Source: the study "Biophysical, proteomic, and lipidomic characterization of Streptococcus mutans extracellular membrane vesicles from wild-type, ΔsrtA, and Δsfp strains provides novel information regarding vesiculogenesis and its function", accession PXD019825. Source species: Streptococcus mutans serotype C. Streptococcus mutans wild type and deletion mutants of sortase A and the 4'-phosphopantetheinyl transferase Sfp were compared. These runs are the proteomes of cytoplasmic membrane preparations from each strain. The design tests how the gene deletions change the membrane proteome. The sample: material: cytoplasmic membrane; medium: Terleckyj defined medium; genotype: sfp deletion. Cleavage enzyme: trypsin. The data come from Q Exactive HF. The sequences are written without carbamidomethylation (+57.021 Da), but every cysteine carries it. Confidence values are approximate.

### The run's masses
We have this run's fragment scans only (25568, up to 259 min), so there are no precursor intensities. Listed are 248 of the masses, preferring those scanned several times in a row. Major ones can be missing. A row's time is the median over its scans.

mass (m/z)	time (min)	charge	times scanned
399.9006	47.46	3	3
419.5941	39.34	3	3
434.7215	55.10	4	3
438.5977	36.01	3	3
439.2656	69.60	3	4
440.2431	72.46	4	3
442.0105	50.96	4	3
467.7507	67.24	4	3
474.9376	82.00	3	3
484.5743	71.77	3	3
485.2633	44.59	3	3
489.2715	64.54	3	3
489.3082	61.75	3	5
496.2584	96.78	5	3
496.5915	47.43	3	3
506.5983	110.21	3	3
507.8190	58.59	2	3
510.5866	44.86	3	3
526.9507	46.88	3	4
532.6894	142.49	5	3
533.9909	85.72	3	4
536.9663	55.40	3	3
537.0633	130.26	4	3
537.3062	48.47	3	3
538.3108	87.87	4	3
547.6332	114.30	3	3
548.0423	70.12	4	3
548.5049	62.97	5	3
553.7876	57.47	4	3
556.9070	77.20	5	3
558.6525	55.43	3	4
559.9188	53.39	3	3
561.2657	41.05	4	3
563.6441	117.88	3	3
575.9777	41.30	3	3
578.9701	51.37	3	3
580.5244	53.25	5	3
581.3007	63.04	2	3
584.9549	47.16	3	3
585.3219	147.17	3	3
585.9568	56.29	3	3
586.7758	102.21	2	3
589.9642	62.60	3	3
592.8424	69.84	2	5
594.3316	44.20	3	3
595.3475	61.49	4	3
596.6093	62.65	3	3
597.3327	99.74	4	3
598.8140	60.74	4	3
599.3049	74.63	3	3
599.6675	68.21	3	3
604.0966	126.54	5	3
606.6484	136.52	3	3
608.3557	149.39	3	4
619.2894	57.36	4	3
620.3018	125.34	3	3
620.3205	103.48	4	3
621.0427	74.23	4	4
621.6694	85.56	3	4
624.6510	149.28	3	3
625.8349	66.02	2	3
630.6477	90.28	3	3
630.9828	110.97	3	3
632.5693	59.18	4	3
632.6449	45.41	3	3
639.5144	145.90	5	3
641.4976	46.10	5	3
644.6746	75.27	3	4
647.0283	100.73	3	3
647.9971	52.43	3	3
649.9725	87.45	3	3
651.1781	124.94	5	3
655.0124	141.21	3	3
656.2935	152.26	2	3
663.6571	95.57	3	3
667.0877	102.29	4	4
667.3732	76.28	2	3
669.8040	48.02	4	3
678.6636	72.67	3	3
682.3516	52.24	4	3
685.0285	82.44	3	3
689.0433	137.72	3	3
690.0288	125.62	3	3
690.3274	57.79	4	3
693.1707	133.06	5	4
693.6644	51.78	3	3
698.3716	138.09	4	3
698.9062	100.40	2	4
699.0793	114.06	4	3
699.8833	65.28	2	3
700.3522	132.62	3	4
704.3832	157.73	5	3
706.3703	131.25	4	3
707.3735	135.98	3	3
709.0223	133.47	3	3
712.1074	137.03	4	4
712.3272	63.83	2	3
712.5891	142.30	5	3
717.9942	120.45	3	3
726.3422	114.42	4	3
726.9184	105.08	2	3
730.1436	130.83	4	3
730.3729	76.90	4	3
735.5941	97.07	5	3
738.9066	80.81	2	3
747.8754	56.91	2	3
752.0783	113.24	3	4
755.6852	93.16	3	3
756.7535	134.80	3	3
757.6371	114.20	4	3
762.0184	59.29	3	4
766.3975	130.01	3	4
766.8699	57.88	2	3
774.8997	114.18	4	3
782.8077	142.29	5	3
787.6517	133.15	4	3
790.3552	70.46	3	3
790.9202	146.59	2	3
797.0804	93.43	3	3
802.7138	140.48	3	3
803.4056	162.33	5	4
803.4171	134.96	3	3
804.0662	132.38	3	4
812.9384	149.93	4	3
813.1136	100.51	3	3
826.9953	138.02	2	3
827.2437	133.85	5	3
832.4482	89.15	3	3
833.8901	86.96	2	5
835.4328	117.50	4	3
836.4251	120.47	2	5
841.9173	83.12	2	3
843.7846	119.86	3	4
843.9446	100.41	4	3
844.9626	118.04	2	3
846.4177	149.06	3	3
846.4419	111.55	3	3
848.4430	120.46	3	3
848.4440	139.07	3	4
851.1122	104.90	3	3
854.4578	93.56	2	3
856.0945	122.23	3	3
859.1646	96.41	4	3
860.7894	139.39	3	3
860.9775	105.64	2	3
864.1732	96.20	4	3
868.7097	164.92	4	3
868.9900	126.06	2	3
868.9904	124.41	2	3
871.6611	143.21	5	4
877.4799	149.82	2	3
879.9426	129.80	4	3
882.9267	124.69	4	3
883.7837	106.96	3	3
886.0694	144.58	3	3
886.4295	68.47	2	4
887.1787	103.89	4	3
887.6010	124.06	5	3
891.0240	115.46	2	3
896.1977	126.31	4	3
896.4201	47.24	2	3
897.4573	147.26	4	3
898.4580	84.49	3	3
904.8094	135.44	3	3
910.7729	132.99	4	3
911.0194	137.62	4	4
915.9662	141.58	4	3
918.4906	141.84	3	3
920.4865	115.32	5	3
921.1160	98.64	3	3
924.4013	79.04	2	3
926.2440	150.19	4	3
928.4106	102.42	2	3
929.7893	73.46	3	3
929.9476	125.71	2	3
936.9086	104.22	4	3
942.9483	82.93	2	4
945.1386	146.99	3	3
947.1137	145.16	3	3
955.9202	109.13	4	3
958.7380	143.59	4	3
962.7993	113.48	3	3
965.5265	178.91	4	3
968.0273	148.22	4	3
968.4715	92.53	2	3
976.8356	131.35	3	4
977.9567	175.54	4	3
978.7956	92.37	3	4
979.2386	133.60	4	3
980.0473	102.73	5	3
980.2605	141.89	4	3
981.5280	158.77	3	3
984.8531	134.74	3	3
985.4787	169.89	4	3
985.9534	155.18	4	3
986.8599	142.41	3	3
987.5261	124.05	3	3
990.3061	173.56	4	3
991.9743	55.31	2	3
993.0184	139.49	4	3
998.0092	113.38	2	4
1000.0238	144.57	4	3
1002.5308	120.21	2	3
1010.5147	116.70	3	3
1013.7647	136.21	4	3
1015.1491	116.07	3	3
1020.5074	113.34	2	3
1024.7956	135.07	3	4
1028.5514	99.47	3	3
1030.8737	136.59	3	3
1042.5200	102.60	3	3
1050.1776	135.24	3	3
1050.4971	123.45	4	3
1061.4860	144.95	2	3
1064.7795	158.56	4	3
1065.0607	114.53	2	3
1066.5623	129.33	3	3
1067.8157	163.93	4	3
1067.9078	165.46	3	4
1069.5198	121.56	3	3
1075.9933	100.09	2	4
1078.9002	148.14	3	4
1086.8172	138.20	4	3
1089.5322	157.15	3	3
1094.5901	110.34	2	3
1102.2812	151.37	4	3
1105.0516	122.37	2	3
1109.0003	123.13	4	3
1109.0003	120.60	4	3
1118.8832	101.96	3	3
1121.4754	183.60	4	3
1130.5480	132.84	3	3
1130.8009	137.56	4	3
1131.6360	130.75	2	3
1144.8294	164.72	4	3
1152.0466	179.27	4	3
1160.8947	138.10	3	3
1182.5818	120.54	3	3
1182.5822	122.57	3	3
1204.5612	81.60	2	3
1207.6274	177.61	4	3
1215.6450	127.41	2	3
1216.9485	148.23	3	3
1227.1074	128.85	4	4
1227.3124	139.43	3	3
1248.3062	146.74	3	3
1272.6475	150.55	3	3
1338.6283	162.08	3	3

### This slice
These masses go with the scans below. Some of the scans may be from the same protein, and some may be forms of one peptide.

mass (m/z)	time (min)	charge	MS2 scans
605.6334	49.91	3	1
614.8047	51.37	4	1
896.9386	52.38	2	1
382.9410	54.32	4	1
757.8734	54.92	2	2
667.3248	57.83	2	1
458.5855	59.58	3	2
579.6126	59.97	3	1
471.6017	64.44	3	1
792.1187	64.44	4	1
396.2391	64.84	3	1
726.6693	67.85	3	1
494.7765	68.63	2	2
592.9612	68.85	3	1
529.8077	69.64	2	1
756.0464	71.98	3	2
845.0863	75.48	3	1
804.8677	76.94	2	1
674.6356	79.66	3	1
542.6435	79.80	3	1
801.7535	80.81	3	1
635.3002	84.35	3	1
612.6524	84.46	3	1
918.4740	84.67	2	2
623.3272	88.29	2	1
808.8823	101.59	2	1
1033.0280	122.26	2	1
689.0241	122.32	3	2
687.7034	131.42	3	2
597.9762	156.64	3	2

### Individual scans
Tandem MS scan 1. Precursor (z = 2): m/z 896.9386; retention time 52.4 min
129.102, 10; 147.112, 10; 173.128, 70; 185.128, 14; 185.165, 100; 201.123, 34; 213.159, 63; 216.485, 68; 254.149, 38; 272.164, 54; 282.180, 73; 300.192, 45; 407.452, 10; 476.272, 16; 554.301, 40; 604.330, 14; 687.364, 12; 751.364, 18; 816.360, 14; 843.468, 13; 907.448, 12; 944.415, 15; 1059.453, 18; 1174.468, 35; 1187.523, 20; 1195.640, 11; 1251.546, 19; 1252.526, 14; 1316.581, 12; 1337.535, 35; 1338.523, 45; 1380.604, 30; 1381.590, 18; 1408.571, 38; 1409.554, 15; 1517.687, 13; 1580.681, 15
Marked peaks: {"y1-H2O": 129.102, "y1": 147.112, "a2": 185.165, "b2": 213.159, "b3-H2O": 282.180, "b3": 300.192, "y4": 476.272, "y5": 604.330, "y6-CH4SO": 687.364, "y6": 751.364, "y8": 907.448, "y11": 1251.546, "y12": 1380.604}
Potential peptides:
1. IVSIEDDNGVM[Oxidation]QDTIK (very high)

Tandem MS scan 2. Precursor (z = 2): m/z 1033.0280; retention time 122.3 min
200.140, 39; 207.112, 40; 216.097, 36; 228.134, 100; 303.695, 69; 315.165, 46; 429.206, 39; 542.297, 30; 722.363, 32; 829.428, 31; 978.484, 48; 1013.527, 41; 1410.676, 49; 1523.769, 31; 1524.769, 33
Marked peaks: {"a2": 200.140, "int. SQ": 216.097, "b2": 228.134, "b3": 315.165, "int. NSQV": 429.206, "b5": 542.297, "y6": 722.363, "y9": 978.484, "y13": 1410.676, "y14": 1523.769, "y14 iso1": 1524.769}
Potential peptides:
1. INSQVLADFVGAQFADLKE (high)

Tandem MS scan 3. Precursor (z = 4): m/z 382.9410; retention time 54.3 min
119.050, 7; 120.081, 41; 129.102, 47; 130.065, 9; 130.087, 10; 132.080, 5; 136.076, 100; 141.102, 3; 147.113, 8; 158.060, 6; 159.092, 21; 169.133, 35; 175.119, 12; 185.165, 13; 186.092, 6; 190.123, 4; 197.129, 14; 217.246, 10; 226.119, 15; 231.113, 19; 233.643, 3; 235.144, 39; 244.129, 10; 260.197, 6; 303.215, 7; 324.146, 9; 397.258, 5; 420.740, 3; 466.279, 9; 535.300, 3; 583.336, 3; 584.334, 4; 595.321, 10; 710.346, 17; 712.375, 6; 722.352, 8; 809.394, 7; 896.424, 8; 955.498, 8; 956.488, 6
Marked peaks: {"imm. F": 120.081, "imm. Y": 136.076, "imm. W": 159.092, "y1": 175.119, "y3++": 233.643, "int. DK": 244.129, "y2": 303.215, "y3": 466.279, "y4": 595.321, "y5": 710.346, "y6": 896.424}
Potential peptides:
1. EFDKLWDEYKR (very high)
Looks chimeric with: YVPVIDKEWHLK (4+, m/z 382.46): y1 147.113, y2 260.197, y3 397.258, y4 583.336, y5 712.375, y7 955.498

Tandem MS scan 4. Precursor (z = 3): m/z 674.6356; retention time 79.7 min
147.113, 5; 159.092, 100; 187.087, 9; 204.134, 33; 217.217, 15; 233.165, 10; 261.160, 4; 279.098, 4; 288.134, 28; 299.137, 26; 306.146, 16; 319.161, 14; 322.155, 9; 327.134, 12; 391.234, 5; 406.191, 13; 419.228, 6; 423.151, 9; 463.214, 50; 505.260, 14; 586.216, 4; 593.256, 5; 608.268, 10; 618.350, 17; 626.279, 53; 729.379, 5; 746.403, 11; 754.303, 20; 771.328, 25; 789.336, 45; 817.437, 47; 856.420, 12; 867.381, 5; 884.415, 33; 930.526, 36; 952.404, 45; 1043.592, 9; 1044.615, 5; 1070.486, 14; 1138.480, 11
Marked peaks: {"y1": 147.113, "imm. W": 159.092, "y2": 204.134, "int. YD": 279.098, "int. YY-CO": 299.137, "y3": 319.161, "int. YY": 327.134, "y4": 406.191, "int. YGSD": 423.151, "y5": 463.214, "y6-H2O": 608.268, "y6": 626.279, "b6-NH3": 754.303, "b6": 771.328, "y7": 789.336, "a7": 856.420, "b7-NH3": 867.381, "b7": 884.415, "y8": 952.404, "b8": 1070.486, "y9": 1138.480}
Potential peptides:
1. KYDYSNIWYYYGSDGK (very high)
Looks chimeric with: ASFLLAQLGTEAK (2+, m/z 674.88): b3 306.146, b4 419.228, y5 505.260, y7 746.403, y8 817.437, y9 930.526

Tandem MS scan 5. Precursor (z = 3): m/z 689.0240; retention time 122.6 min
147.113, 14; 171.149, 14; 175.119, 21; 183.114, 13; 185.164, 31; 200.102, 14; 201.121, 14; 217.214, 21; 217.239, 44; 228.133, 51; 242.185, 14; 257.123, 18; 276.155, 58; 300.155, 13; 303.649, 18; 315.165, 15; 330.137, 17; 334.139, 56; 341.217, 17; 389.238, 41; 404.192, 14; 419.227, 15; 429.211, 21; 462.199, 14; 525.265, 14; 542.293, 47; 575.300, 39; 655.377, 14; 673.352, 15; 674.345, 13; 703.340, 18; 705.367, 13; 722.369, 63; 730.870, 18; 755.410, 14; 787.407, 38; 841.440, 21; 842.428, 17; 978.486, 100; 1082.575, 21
Same neutral mass as scan 2, at another charge and at about the same time. The peaks in common include scan 2's b2, b3, b5, y6 and y9.
Marked peaks: {"int. AQ": 200.102, "b2": 228.133, "int. LK": 242.185, "int. GAQ": 257.123, "y2": 276.155, "int. LAD": 300.155, "b3": 315.165, "int. NSQ": 330.137, "int. ADF": 334.139, "int. QVL": 341.217, "y3": 389.238, "int. GAQF": 404.192, "int. NSQV": 429.211, "int. QFAD": 462.199, "b5-NH3": 525.265, "b5": 542.293, "y5": 575.300, "b6": 655.377, "y6": 722.369, "b8": 841.440, "y9": 978.486}
Potential peptides:
1. INSQVLADFVGAQFADLKE (very high)

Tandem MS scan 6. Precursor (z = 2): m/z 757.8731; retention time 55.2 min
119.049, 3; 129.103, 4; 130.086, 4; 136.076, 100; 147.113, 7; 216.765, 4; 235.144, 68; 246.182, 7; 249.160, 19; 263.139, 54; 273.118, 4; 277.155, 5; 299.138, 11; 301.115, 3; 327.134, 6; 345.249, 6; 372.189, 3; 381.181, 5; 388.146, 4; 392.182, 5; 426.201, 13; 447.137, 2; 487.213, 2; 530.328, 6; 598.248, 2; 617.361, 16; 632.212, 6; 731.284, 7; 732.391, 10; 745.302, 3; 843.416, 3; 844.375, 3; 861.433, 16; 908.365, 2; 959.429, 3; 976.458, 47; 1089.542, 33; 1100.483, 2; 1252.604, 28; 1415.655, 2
Marked peaks: {"y1-H2O": 129.103, "y1-NH3": 130.086, "imm. Y": 136.076, "y1": 147.113, "a2": 235.144, "y2": 246.182, "int. YL-CO": 249.160, "b2": 263.139, "int. SGQ": 273.118, "int. YL": 277.155, "int. YY-CO": 299.138, "int. YY": 327.134, "y3": 345.249, "int. SGQV": 372.189, "int. DSGQ": 388.146, "int. YLD": 392.182, "b3": 426.201, "int. DEDS": 447.137, "y5": 530.328, "y6": 617.361, "y7": 732.391, "y8-H2O": 843.416, "y8": 861.433, "y9-NH3": 959.429, "y9": 976.458, "y10": 1089.542, "y11": 1252.604, "y12": 1415.655}
Potential peptides:
1. VYYLDEDSGQVVK (very high)

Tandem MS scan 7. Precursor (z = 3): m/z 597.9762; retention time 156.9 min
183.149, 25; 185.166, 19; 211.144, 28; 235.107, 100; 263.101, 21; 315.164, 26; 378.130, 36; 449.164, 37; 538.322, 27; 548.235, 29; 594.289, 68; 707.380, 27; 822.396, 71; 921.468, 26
Marked peaks: {"int. PL-CO": 183.149, "int. PL": 211.144, "a2": 235.107, "b2": 263.101, "y3-NH3": 315.164, "b3": 378.130, "b4": 449.164, "int. PLLVD": 538.322, "b5": 548.235, "y5": 594.289, "y6": 707.380, "y7": 822.396, "y8": 921.468}
Potential peptides:
1. DFDAVPLLVDIFDQGK (very high)

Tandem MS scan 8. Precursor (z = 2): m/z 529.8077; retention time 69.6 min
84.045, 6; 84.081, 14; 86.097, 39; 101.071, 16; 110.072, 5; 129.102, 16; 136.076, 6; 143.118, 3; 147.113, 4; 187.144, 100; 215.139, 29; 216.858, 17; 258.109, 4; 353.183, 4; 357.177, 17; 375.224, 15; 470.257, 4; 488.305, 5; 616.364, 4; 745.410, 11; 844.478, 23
Marked peaks: {"imm. E-H2O": 84.045, "imm. K-NH3": 84.081, "imm. L/I": 86.097, "imm. Q": 101.071, "y1-H2O": 129.102, "y1": 147.113, "a2": 187.144, "b2": 215.139, "int. EQ": 258.109, "int. VEQ": 357.177, "y3": 375.224, "y4": 488.305, "y5": 616.364, "y6": 745.410, "y7": 844.478}
Potential peptides:
1. TLVEQILDK (very high)

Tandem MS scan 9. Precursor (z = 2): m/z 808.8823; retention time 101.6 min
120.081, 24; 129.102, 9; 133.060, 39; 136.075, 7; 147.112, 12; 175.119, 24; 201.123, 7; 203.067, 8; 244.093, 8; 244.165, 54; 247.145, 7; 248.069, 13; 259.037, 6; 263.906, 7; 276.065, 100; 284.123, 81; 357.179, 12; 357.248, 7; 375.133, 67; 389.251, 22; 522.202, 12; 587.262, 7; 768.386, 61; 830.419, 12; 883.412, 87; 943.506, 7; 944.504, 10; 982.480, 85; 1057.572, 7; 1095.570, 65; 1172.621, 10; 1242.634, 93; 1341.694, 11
Marked peaks: {"imm. F": 120.081, "imm. Y": 136.075, "y1": 175.119, "int. VF": 247.145, "a2": 248.069, "b2": 276.065, "b3": 375.133, "y3": 389.251, "b4": 522.202, "y6": 768.386, "y7": 883.412, "y8": 982.480, "y9": 1095.570, "y10": 1242.634, "y11": 1341.694}
Potential peptides:
1. DCVFLVDTYDTLR (very high)

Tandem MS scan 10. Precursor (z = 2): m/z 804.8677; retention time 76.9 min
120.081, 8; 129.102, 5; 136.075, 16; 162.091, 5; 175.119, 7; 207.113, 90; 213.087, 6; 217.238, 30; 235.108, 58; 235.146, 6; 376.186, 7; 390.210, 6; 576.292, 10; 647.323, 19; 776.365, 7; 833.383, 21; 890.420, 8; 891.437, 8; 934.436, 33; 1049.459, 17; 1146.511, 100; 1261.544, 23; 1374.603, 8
Marked peaks: {"imm. F": 120.081, "y1": 175.119, "a2": 207.113, "int. DP": 213.087, "b2": 235.108, "int. FLD": 376.186, "y3": 390.210, "y4": 576.292, "y5": 647.323, "y6": 776.365, "y8": 934.436, "y9": 1049.459, "y10": 1146.511, "y11": 1261.544}
Potential peptides:
1. SFLDPDTGEAWTNR (very high)

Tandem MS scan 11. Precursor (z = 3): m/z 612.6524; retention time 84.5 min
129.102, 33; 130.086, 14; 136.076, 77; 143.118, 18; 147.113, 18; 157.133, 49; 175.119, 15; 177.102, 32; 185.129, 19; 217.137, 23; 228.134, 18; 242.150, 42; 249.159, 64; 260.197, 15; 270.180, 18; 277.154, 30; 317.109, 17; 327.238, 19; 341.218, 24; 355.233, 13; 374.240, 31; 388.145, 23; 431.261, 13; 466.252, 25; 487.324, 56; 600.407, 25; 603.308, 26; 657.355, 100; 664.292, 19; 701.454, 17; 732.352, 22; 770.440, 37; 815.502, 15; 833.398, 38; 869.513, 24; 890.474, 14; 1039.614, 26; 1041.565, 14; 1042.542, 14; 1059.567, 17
Marked peaks: {"y1-H2O": 129.102, "y1-NH3": 130.086, "imm. Y": 136.076, "y1": 147.113, "a2": 249.159, "y2": 260.197, "b2": 277.154, "int. SND": 317.109, "int. ILN": 341.218, "y3": 374.240, "int. ASND": 388.145, "y4": 487.324, "y5": 600.407, "b6": 664.292, "y6": 701.454, "y7": 815.502, "y9-H2O": 1041.565, "y9-NH3": 1042.542, "y9": 1059.567}
Potential peptides:
1. IYASNDLDENTILNLK (very high)

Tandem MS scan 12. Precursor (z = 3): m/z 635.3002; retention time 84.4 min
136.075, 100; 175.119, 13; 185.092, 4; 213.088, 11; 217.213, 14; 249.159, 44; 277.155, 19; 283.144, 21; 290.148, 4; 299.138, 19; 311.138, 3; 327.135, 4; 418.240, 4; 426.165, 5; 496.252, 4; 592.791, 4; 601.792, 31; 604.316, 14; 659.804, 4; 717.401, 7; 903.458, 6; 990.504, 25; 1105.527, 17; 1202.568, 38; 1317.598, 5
Marked peaks: {"imm. Y": 136.075, "y1": 175.119, "int. DP-CO": 185.092, "int. DP": 213.088, "a2": 249.159, "b2": 277.155, "int. YF-CO": 283.144, "y2": 290.148, "int. YY-CO": 299.138, "int. YF": 311.138, "int. YY": 327.135, "y3": 418.240, "int. YFD": 426.165, "y10-H2O++": 592.791, "y10++": 601.792, "y4": 604.316, "y5": 717.401, "y7": 903.458, "y8": 990.504, "y9": 1105.527, "y10": 1202.568, "y11": 1317.598}
Potential peptides:
1. IYYFDPDSGELWKDR (very high)

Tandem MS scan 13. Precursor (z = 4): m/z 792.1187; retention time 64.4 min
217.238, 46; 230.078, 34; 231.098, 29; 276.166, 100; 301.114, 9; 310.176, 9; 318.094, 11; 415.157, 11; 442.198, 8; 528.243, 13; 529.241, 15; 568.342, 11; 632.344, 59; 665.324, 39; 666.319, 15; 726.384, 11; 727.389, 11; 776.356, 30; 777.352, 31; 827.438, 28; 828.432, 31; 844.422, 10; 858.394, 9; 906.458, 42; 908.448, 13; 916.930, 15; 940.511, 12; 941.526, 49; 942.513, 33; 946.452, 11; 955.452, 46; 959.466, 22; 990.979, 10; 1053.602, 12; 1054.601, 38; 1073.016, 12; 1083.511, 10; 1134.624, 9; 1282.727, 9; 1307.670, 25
Marked peaks: {"b2": 231.098, "y2": 310.176, "y6": 844.422, "y15-H2O++": 946.452, "y15++": 955.452, "y7": 959.466, "y16++": 990.979}
Potential peptides:
1. TEPATAAENNDAAPTNSFFEKDGKWYYK (low)

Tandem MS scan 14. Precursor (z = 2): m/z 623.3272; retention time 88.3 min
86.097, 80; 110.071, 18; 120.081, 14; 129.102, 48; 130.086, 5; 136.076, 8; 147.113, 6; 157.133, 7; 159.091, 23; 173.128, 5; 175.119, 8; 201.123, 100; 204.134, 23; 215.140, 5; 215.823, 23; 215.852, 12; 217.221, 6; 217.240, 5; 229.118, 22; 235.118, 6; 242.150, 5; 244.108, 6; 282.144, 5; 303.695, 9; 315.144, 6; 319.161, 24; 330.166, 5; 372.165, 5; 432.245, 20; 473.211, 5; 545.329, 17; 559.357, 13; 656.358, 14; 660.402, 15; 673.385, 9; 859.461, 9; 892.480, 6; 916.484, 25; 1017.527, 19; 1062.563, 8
Marked peaks: {"imm. L/I": 86.097, "y1-H2O": 129.102, "y1-NH3": 130.086, "y1": 147.113, "imm. W": 159.091, "a2": 201.123, "y2": 204.134, "int. LT": 215.140, "b2": 229.118, "int. QI": 242.150, "int. GW": 244.108, "int. WQ": 315.144, "y3": 319.161, "b3": 330.166, "int. GWQ": 372.165, "y4": 432.245, "int. TGWQ": 473.211, "y5": 545.329, "y6-NH3": 656.358, "y6": 673.385, "y7": 859.461, "y8": 916.484, "y9": 1017.527}
Potential peptides:
1. DLTGWQIIDGK (very high)

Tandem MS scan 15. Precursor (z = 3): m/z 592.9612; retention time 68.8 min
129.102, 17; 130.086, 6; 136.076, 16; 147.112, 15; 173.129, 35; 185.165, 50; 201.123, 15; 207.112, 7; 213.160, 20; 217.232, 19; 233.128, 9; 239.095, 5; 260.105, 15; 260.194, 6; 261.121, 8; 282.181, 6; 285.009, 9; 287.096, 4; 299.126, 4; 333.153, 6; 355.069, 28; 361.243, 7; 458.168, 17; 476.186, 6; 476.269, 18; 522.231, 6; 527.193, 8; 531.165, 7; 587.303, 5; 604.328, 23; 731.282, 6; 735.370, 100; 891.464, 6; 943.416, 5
Relative to scan 1, the neutral mass is about 16.00 Da lighter. Recurring here: scan 1's b2, y1, y4 and y5. Moved by the same mass: that scan's y6 to 735.370, y8 to 891.464.
Marked peaks: {"y1-H2O": 129.102, "y1-NH3": 130.086, "y1": 147.112, "int. SI-CO": 173.129, "a2": 185.165, "int. SI": 201.123, "b2": 213.160, "int. MQ": 260.105, "y2": 260.194, "b3-H2O": 282.181, "int. DNG": 287.096, "y3": 361.243, "y4": 476.269, "y5-NH3": 587.303, "y5": 604.328, "y6": 735.370, "y8": 891.464}
Potential peptides:
1. IVSIEDDNGVMQDTIK (very high)

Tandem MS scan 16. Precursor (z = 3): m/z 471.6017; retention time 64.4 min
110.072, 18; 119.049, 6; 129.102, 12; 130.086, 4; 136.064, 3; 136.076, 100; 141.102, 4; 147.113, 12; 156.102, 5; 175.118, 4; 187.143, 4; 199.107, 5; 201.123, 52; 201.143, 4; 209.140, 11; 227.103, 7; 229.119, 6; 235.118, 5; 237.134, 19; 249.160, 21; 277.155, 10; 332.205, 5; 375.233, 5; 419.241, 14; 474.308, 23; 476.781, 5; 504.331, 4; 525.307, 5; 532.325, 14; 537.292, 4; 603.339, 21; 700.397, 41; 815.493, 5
Marked peaks: {"imm. H": 110.072, "imm. Y": 136.076, "y1": 175.118, "int. PE-CO": 199.107, "int. LS": 201.123, "a2": 209.140, "int. PE": 227.103, "int. EV": 229.119, "b2": 237.134, "int. IY-CO": 249.160, "int. IY": 277.155, "b3-H2O": 332.205, "y3": 375.233, "b4-H2O": 419.241, "y4": 474.308, "b5-H2O": 532.325, "y5": 603.339, "y6": 700.397}
Potential peptides:
1. HVLSIYPEVSIR (very high)

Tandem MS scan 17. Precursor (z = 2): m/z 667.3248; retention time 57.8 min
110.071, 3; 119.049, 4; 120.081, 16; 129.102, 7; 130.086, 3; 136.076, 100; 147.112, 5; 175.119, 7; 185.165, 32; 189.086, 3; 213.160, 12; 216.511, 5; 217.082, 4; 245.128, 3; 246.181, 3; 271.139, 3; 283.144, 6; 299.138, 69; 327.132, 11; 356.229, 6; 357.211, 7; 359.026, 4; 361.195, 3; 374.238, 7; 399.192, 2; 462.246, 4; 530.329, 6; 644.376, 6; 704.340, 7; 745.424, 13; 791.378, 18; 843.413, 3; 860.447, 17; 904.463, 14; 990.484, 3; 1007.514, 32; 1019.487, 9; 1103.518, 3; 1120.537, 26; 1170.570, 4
Marked peaks: {"imm. F": 120.081, "y1-H2O": 129.102, "y1-NH3": 130.086, "imm. Y": 136.076, "y1": 147.112, "int. DT-CO": 189.086, "int. DT": 217.082, "y2": 246.181, "int. NGV": 271.139, "a2": 299.138, "b2": 327.132, "y3-H2O": 356.229, "y3-NH3": 357.211, "y3": 374.238, "y5": 530.329, "y6": 644.376, "y7": 745.424, "y8-NH3": 843.413, "y8": 860.447, "y9-NH3": 990.484, "y9": 1007.514, "y10": 1170.570}
Potential peptides:
1. YYFDTNGVQVK (very high)

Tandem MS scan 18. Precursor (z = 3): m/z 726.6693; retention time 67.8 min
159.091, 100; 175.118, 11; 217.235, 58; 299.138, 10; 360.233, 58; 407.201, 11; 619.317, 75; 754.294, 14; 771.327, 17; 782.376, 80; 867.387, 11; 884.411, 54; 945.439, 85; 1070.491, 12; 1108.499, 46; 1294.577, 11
Relative to scan 4, the neutral mass is about 156.10 Da heavier. The peaks in common include that scan's b6, b7 and b8. Moved by the same mass: that scan's y2 to 360.233 (y3 here), y5 to 619.317 (y6 here), y6 to 782.376 (y7 here), y7 to 945.439 (y8 here), y8 to 1108.499 (y9 here).
Marked peaks: {"imm. W": 159.091, "y1": 175.118, "y3": 360.233, "y6": 619.317, "b6-NH3": 754.294, "b6": 771.327, "y7": 782.376, "b7-NH3": 867.387, "b7": 884.411, "y8": 945.439, "b8": 1070.491, "y9": 1108.499, "y10": 1294.577}
Potential peptides:
1. KYDYSNIWYYYGSDGKR (very high)

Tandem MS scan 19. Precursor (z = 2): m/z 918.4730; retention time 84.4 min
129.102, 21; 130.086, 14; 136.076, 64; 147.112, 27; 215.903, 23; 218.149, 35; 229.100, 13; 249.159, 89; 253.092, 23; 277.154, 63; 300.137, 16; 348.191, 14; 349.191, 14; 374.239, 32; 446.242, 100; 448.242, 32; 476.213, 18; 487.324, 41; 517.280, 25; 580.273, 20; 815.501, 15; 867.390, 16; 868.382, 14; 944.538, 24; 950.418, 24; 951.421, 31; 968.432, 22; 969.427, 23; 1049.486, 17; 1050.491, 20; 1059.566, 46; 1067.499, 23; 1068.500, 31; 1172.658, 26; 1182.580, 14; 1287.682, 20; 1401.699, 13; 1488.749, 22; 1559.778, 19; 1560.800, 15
The same neutral mass as scan 11, in a different charge state and at about the same time. Shared peaks include scan 11's b2, y1, y3, y4, y7 and y9.
Marked peaks: {"y1-H2O": 129.102, "y1-NH3": 130.086, "imm. Y": 136.076, "y1": 147.112, "a2": 249.159, "b2": 277.154, "b3": 348.191, "y3": 374.239, "y4": 487.324, "y7": 815.501, "y8": 944.538, "y9": 1059.566, "y10": 1172.658, "y11": 1287.682, "y13": 1488.749, "y14": 1559.778}
Potential peptides:
1. IYASNDLDENTILNLK (very high)

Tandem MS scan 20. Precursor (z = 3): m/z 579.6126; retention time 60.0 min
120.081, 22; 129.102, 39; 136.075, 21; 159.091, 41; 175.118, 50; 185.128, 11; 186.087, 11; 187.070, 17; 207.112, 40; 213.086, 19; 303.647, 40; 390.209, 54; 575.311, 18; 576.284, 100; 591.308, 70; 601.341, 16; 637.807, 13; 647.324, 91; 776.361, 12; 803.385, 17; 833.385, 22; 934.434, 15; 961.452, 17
Against scan 10, the neutral mass is about 128.10 Da heavier. Shared peaks include that scan's y1, y3, y4, y5, y6 and y8.
Marked peaks: {"imm. F": 120.081, "imm. W": 159.091, "y1": 175.118, "int. GE": 187.070, "int. DP": 213.086, "y3": 390.209, "y4": 576.284, "b5": 591.308, "y5": 647.324, "y6": 776.361, "b7": 803.385, "y7": 833.385, "y8": 934.434, "b9": 961.452}
Potential peptides:
1. KSFLDPDTGEAWTNR (very high)

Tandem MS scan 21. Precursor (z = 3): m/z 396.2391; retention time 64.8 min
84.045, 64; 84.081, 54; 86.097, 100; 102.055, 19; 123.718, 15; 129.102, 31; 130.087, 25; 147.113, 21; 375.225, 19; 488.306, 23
Against scan 8, the neutral mass is about 128.09 Da heavier. The peaks in common include scan 8's y1, y3 and y4.
Marked peaks: {"imm. E-H2O": 84.045, "imm. K-NH3": 84.081, "imm. L/I": 86.097, "imm. E": 102.055, "y1-H2O": 129.102, "y1-NH3": 130.087, "y1": 147.113, "y3": 375.225, "y4": 488.306}
Potential peptides:
1. KTLVEQILDK (high)

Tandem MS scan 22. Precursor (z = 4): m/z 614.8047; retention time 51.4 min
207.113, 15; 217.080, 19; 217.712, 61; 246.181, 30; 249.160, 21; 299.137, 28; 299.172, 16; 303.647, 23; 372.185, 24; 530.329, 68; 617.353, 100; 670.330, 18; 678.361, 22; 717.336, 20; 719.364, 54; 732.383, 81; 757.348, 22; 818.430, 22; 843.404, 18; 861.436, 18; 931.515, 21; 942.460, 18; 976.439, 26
Compared with scan 6, the neutral mass is about 941.46 Da heavier. Shared peaks include scan 6's y2, y5, y6, y7, y8 and y9.
Marked peaks: {"y2": 246.181, "int. SGQV": 372.185, "y5": 530.329, "y6": 617.353, "y7": 732.383, "b7": 757.348, "y8": 861.436, "b9": 942.460, "y9": 976.439}
Potential peptides:
1. GDIAERDGKVYYLDEDSGQVVK (high)

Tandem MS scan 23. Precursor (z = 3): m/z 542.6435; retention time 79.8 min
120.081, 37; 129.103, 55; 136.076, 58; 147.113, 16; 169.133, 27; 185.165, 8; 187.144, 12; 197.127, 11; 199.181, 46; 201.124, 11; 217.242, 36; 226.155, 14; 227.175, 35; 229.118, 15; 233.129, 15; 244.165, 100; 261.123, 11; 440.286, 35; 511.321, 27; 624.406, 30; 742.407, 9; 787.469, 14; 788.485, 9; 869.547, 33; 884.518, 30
Marked peaks: {"y1-H2O": 129.103, "imm. Y": 136.076, "y1": 147.113, "int. PV-CO": 169.133, "int. PV": 197.127, "a2": 199.181, "int. VE-CO": 201.124, "y2-H2O": 226.155, "b2": 227.175, "int. VE": 229.118, "int. PY-CO": 233.129, "y2": 244.165, "int. PY": 261.123, "y4": 440.286, "y5": 511.321, "y6": 624.406, "y7": 787.469, "y8": 884.518}
Potential peptides:
1. ILVETDAPYLAPVPK (very high)

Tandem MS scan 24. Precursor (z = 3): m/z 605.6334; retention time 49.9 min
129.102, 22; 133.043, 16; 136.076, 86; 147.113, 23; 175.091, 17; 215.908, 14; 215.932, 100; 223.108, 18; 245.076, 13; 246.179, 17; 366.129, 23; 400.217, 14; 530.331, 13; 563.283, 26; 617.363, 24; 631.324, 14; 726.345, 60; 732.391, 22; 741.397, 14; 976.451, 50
Compared with scan 6, the neutral mass is about 300.15 Da heavier. The peaks in common include that scan's y1, y2, y5, y6, y7 and y9. Shifted by that mass: scan 6's b2 to 563.283 (b5 here), b3 to 726.345 (b6 here).
Marked peaks: {"y1-H2O": 129.102, "imm. Y": 136.076, "y1": 147.113, "int. DE": 245.076, "y2": 246.179, "b4": 400.217, "y5": 530.331, "b5": 563.283, "y6": 617.363, "b6": 726.345, "y7": 732.391, "y9": 976.451}
Potential peptides:
1. DGKVYYLDEDSGQVVK (very high)

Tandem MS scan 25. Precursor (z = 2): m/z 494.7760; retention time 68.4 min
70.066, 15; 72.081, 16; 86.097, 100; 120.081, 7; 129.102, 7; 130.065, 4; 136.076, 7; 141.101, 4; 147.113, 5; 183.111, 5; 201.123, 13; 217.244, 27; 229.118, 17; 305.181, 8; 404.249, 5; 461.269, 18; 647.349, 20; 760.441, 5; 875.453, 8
Marked peaks: {"imm. V": 72.081, "imm. L/I": 86.097, "y1-H2O": 129.102, "y1": 147.113, "a2": 201.123, "b2": 229.118, "y3": 305.181, "y4": 404.249, "y5": 461.269, "y6": 647.349, "y7": 760.441, "y8": 875.453}
Potential peptides:
1. IDIWGVGTK (very high)

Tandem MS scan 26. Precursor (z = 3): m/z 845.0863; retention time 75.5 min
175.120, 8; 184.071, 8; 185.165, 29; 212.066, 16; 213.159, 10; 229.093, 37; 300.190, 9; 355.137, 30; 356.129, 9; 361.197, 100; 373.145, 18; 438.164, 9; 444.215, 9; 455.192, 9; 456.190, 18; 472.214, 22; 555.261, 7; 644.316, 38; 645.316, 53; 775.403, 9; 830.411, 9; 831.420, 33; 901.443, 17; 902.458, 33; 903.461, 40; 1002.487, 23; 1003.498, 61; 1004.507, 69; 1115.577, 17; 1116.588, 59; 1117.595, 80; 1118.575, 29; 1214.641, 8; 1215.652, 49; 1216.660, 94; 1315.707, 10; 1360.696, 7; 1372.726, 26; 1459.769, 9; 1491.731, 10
Compared with scan 15, the neutral mass is about 756.38 Da heavier. Recurring here: that scan's b2. Shifted by that mass: that scan's y3 to 1117.595 (y10 here), y5 to 1360.696 (y12 here), y6 to 1491.731 (y13 here).
Marked peaks: {"a2": 185.165, "b2": 213.159, "b3": 300.190, "y4-NH3": 444.215, "y7": 775.403, "y10": 1117.595, "y11-H2O": 1214.641, "y12": 1360.696, "y13": 1491.731}
Potential peptides:
1. IVSIEDDNGVMQDTIKLSNNAEK (low)

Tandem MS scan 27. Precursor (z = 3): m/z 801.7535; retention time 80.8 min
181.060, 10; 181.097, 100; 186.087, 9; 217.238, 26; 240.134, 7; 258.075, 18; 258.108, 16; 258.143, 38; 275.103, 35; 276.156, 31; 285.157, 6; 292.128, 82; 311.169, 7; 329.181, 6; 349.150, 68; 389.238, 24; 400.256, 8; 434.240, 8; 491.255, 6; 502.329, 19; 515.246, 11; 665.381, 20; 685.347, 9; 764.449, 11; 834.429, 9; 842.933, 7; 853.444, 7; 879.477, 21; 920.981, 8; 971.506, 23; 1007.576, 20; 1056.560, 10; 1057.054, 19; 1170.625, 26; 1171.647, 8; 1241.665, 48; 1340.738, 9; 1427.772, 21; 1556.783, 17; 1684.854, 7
Marked peaks: {"int. QG": 186.087, "int. QE": 258.108, "y2-H2O": 258.143, "b2-NH3": 275.103, "y2": 276.156, "b2": 292.128, "int. GITG": 329.181, "b3": 349.150, "y3": 389.238, "y4": 502.329, "y5": 665.381, "y6": 764.449, "y14-NH3++": 834.429, "y14++": 842.933, "y7": 879.477, "y16++": 920.981, "y17++": 971.506, "y8": 1007.576, "y19++": 1056.560, "y19++ iso1": 1057.054, "y9": 1170.625, "y10": 1241.665, "y11": 1340.738, "y12": 1427.772, "y13": 1556.783, "y14": 1684.854}
Potential peptides:
1. YQGITGVQESVAYKDVYLIEK (very high)

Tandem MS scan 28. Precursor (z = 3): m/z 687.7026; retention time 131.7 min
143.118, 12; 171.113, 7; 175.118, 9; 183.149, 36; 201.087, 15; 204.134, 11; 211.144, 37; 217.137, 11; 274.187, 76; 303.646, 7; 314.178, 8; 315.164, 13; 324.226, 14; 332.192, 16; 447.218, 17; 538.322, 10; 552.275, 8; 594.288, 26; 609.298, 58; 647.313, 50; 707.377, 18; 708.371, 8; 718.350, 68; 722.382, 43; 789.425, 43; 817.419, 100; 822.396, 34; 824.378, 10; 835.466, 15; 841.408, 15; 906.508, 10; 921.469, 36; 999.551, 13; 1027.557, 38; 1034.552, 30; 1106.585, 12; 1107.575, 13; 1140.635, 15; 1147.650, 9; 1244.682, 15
Marked peaks: {"int. AV-CO": 143.118, "int. AV": 171.113, "int. PL-CO": 183.149, "y2": 204.134, "int. PL": 211.144, "y3-NH3": 315.164, "int. PLL": 324.226, "y3": 332.192, "y4": 447.218, "int. PLLVD": 538.322, "y5": 594.288, "b5": 647.313, "y6": 707.377, "b6": 718.350, "a7": 789.425, "b7": 817.419, "y7": 822.396, "y8": 921.469, "b9": 1027.557, "y9": 1034.552, "b10": 1140.635, "y11": 1244.682}
Potential peptides:
1. VRD[Methyl]FDAVPLLVDIFDQGK (very low)
2. VRDFD[Methyl]AVPLLVDIFDQGK (very low)
3. VR[Methyl]DFDAVPLLVDIFDQGK (very low)
The doubt is over which residue is modified.

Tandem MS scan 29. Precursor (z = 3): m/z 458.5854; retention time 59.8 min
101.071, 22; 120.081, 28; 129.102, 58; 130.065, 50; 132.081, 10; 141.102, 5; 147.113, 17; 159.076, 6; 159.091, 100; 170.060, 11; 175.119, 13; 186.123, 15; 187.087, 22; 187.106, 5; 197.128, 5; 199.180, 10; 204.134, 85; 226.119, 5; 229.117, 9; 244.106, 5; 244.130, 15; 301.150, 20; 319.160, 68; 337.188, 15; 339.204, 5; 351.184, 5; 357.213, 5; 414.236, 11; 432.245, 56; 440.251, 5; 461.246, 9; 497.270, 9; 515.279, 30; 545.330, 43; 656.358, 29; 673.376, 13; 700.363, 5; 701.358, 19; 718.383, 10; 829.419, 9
Relative to scan 14, the neutral mass is about 128.09 Da heavier. Recurring here: scan 14's y1, y2, y3, y4 and y5. Shifted by that mass: that scan's b2 to 357.213 (b3 here).
Marked peaks: {"imm. Q": 101.071, "y1-H2O": 129.102, "y1": 147.113, "int. TG": 159.076, "imm. W": 159.091, "y2-H2O": 186.123, "y2-NH3": 187.106, "y2": 204.134, "b2-H2O": 226.119, "int. DL": 229.117, "int. GW": 244.106, "b2": 244.130, "y3-H2O": 301.150, "y3": 319.160, "b3-H2O": 339.204, "b6++": 351.184, "b3": 357.213, "y4-H2O": 414.236, "y4": 432.245, "b4-H2O": 440.251, "b5-H2O": 497.270, "b5": 515.279, "y5": 545.330, "y6-NH3": 656.358, "b6": 701.358, "b7": 829.419}
Potential peptides:
1. KDLTGWQIIDGK (very high)

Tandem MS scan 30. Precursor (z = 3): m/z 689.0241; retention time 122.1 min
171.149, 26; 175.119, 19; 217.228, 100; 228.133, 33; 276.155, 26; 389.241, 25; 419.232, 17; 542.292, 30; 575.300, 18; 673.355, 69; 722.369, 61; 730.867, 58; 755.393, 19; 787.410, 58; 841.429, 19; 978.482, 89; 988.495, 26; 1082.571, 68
The same precursor as scan 5. Recurring here: scan 5's b2, b5, b8, y2, y3, y5, y6 and y9.
Marked peaks: {"b2": 228.133, "y2": 276.155, "y3": 389.241, "b5": 542.292, "y5": 575.300, "y6": 722.369, "b8": 841.429, "y9": 978.482, "b9": 988.495}
Potential peptides:
1. INSQVLADFVGAQFADLKE (very high)

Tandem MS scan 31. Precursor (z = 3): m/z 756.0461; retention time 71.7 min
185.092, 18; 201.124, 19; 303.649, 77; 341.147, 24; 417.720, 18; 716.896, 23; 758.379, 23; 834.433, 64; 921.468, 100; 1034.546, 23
Marked peaks: no ion series assigned
Potential peptides: no confident match

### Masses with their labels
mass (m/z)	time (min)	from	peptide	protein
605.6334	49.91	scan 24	DGKVYYLDEDSGQVVK	gbpA
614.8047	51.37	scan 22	GDIAERDGKVYYLDEDSGQVVK	gbpA
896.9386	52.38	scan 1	IVSIEDDNGVM[Oxidation]QDTIK	Nicotinate phosphoribosyltransferase (A0AAX1K0Z5)
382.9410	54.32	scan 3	EFDKLWDEYKR	Nicotinate phosphoribosyltransferase (A0AAX1K0Z5)
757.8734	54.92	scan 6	VYYLDEDSGQVVK	gbpA
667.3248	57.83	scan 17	YYFDTNGVQVK	gbpA
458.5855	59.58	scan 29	KDLTGWQIIDGK	gbpA
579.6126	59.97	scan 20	KSFLDPDTGEAWTNR	gbpA
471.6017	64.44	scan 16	HVLSIYPEVSIR	thiI
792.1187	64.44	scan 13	TEPATAAENNDAAPTNSFFEKDGKWYYK (uncertain)	gbpA (or a close relative), if the peptide is right
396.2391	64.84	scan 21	KTLVEQILDK	Cys-tRNA(Pro)/Cys-tRNA(Cys) deacylase (A0AAX1K4T4)
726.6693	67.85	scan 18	KYDYSNIWYYYGSDGKR	gbpA
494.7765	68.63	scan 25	IDIWGVGTK	Nicotinate phosphoribosyltransferase (A0AAX1K0Z5)
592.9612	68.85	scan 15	IVSIEDDNGVMQDTIK	Nicotinate phosphoribosyltransferase (A0AAX1K0Z5)
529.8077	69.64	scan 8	TLVEQILDK	Cys-tRNA(Pro)/Cys-tRNA(Cys) deacylase (A0AAX1K4T4)
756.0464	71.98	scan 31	unknown	-
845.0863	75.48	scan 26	IVSIEDDNGVMQDTIKLSNNAEK (uncertain)	Nicotinate phosphoribosyltransferase (A0AAX1K0Z5), if the peptide is right
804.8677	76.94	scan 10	SFLDPDTGEAWTNR	gbpA
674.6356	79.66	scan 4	KYDYSNIWYYYGSDGK	gbpA
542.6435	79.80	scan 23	ILVETDAPYLAPVPK	Deoxyribonuclease (Q8DVW9)
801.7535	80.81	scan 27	YQGITGVQESVAYKDVYLIEK	YehR family protein (A0AAX1K351)
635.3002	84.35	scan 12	IYYFDPDSGELWKDR	gbpA
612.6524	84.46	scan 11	IYASNDLDENTILNLK	Nicotinate phosphoribosyltransferase (A0AAX1K0Z5)
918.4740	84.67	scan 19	IYASNDLDENTILNLK	Nicotinate phosphoribosyltransferase (A0AAX1K0Z5)
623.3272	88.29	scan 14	DLTGWQIIDGK	gbpA
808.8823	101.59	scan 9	DCVFLVDTYDTLR	Nicotinate phosphoribosyltransferase (A0AAX1K0Z5)
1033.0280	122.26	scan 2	INSQVLADFVGAQFADLKE	Cys-tRNA(Pro)/Cys-tRNA(Cys) deacylase (A0AAX1K4T4)
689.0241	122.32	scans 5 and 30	INSQVLADFVGAQFADLKE	Cys-tRNA(Pro)/Cys-tRNA(Cys) deacylase (A0AAX1K4T4)
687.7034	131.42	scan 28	VRD[Methyl]FDAVPLLVDIFDQGK (site uncertain)	Nicotinate phosphoribosyltransferase (A0AAX1K0Z5)
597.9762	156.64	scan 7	DFDAVPLLVDIFDQGK	Nicotinate phosphoribosyltransferase (A0AAX1K0Z5)

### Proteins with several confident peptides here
- Scans 1, 3, 7, 9, 11, 15, 19, 25 and 28: 7 peptides of Nicotinate phosphoribosyltransferase (IGS65_005590, A0AAX1K0Z5). These scans cover residues 223-235, 285-300, 306-314, 330-345, 404-421 and 439-449 of its 486 residues. Scan 26 may belong here too.
- Scans 2, 5, 8, 21 and 30: 3 peptides of Cys-tRNA(Pro)/Cys-tRNA(Cys) deacylase (IGS65_004535, A0AAX1K4T4). These scans cover residues 9-18 and 139-157 of its 157 residues.
- Scans 4, 6, 10, 12, 14, 17, 18, 20, 22, 24 and 29: 11 peptides of Glucan-binding protein A (gbpA, A0A060N4E7). These scans cover residues 231-245, 286-296, 316-330, 383-404, 435-446 and 498-514 of its 564 residues. Scan 13 may belong here too.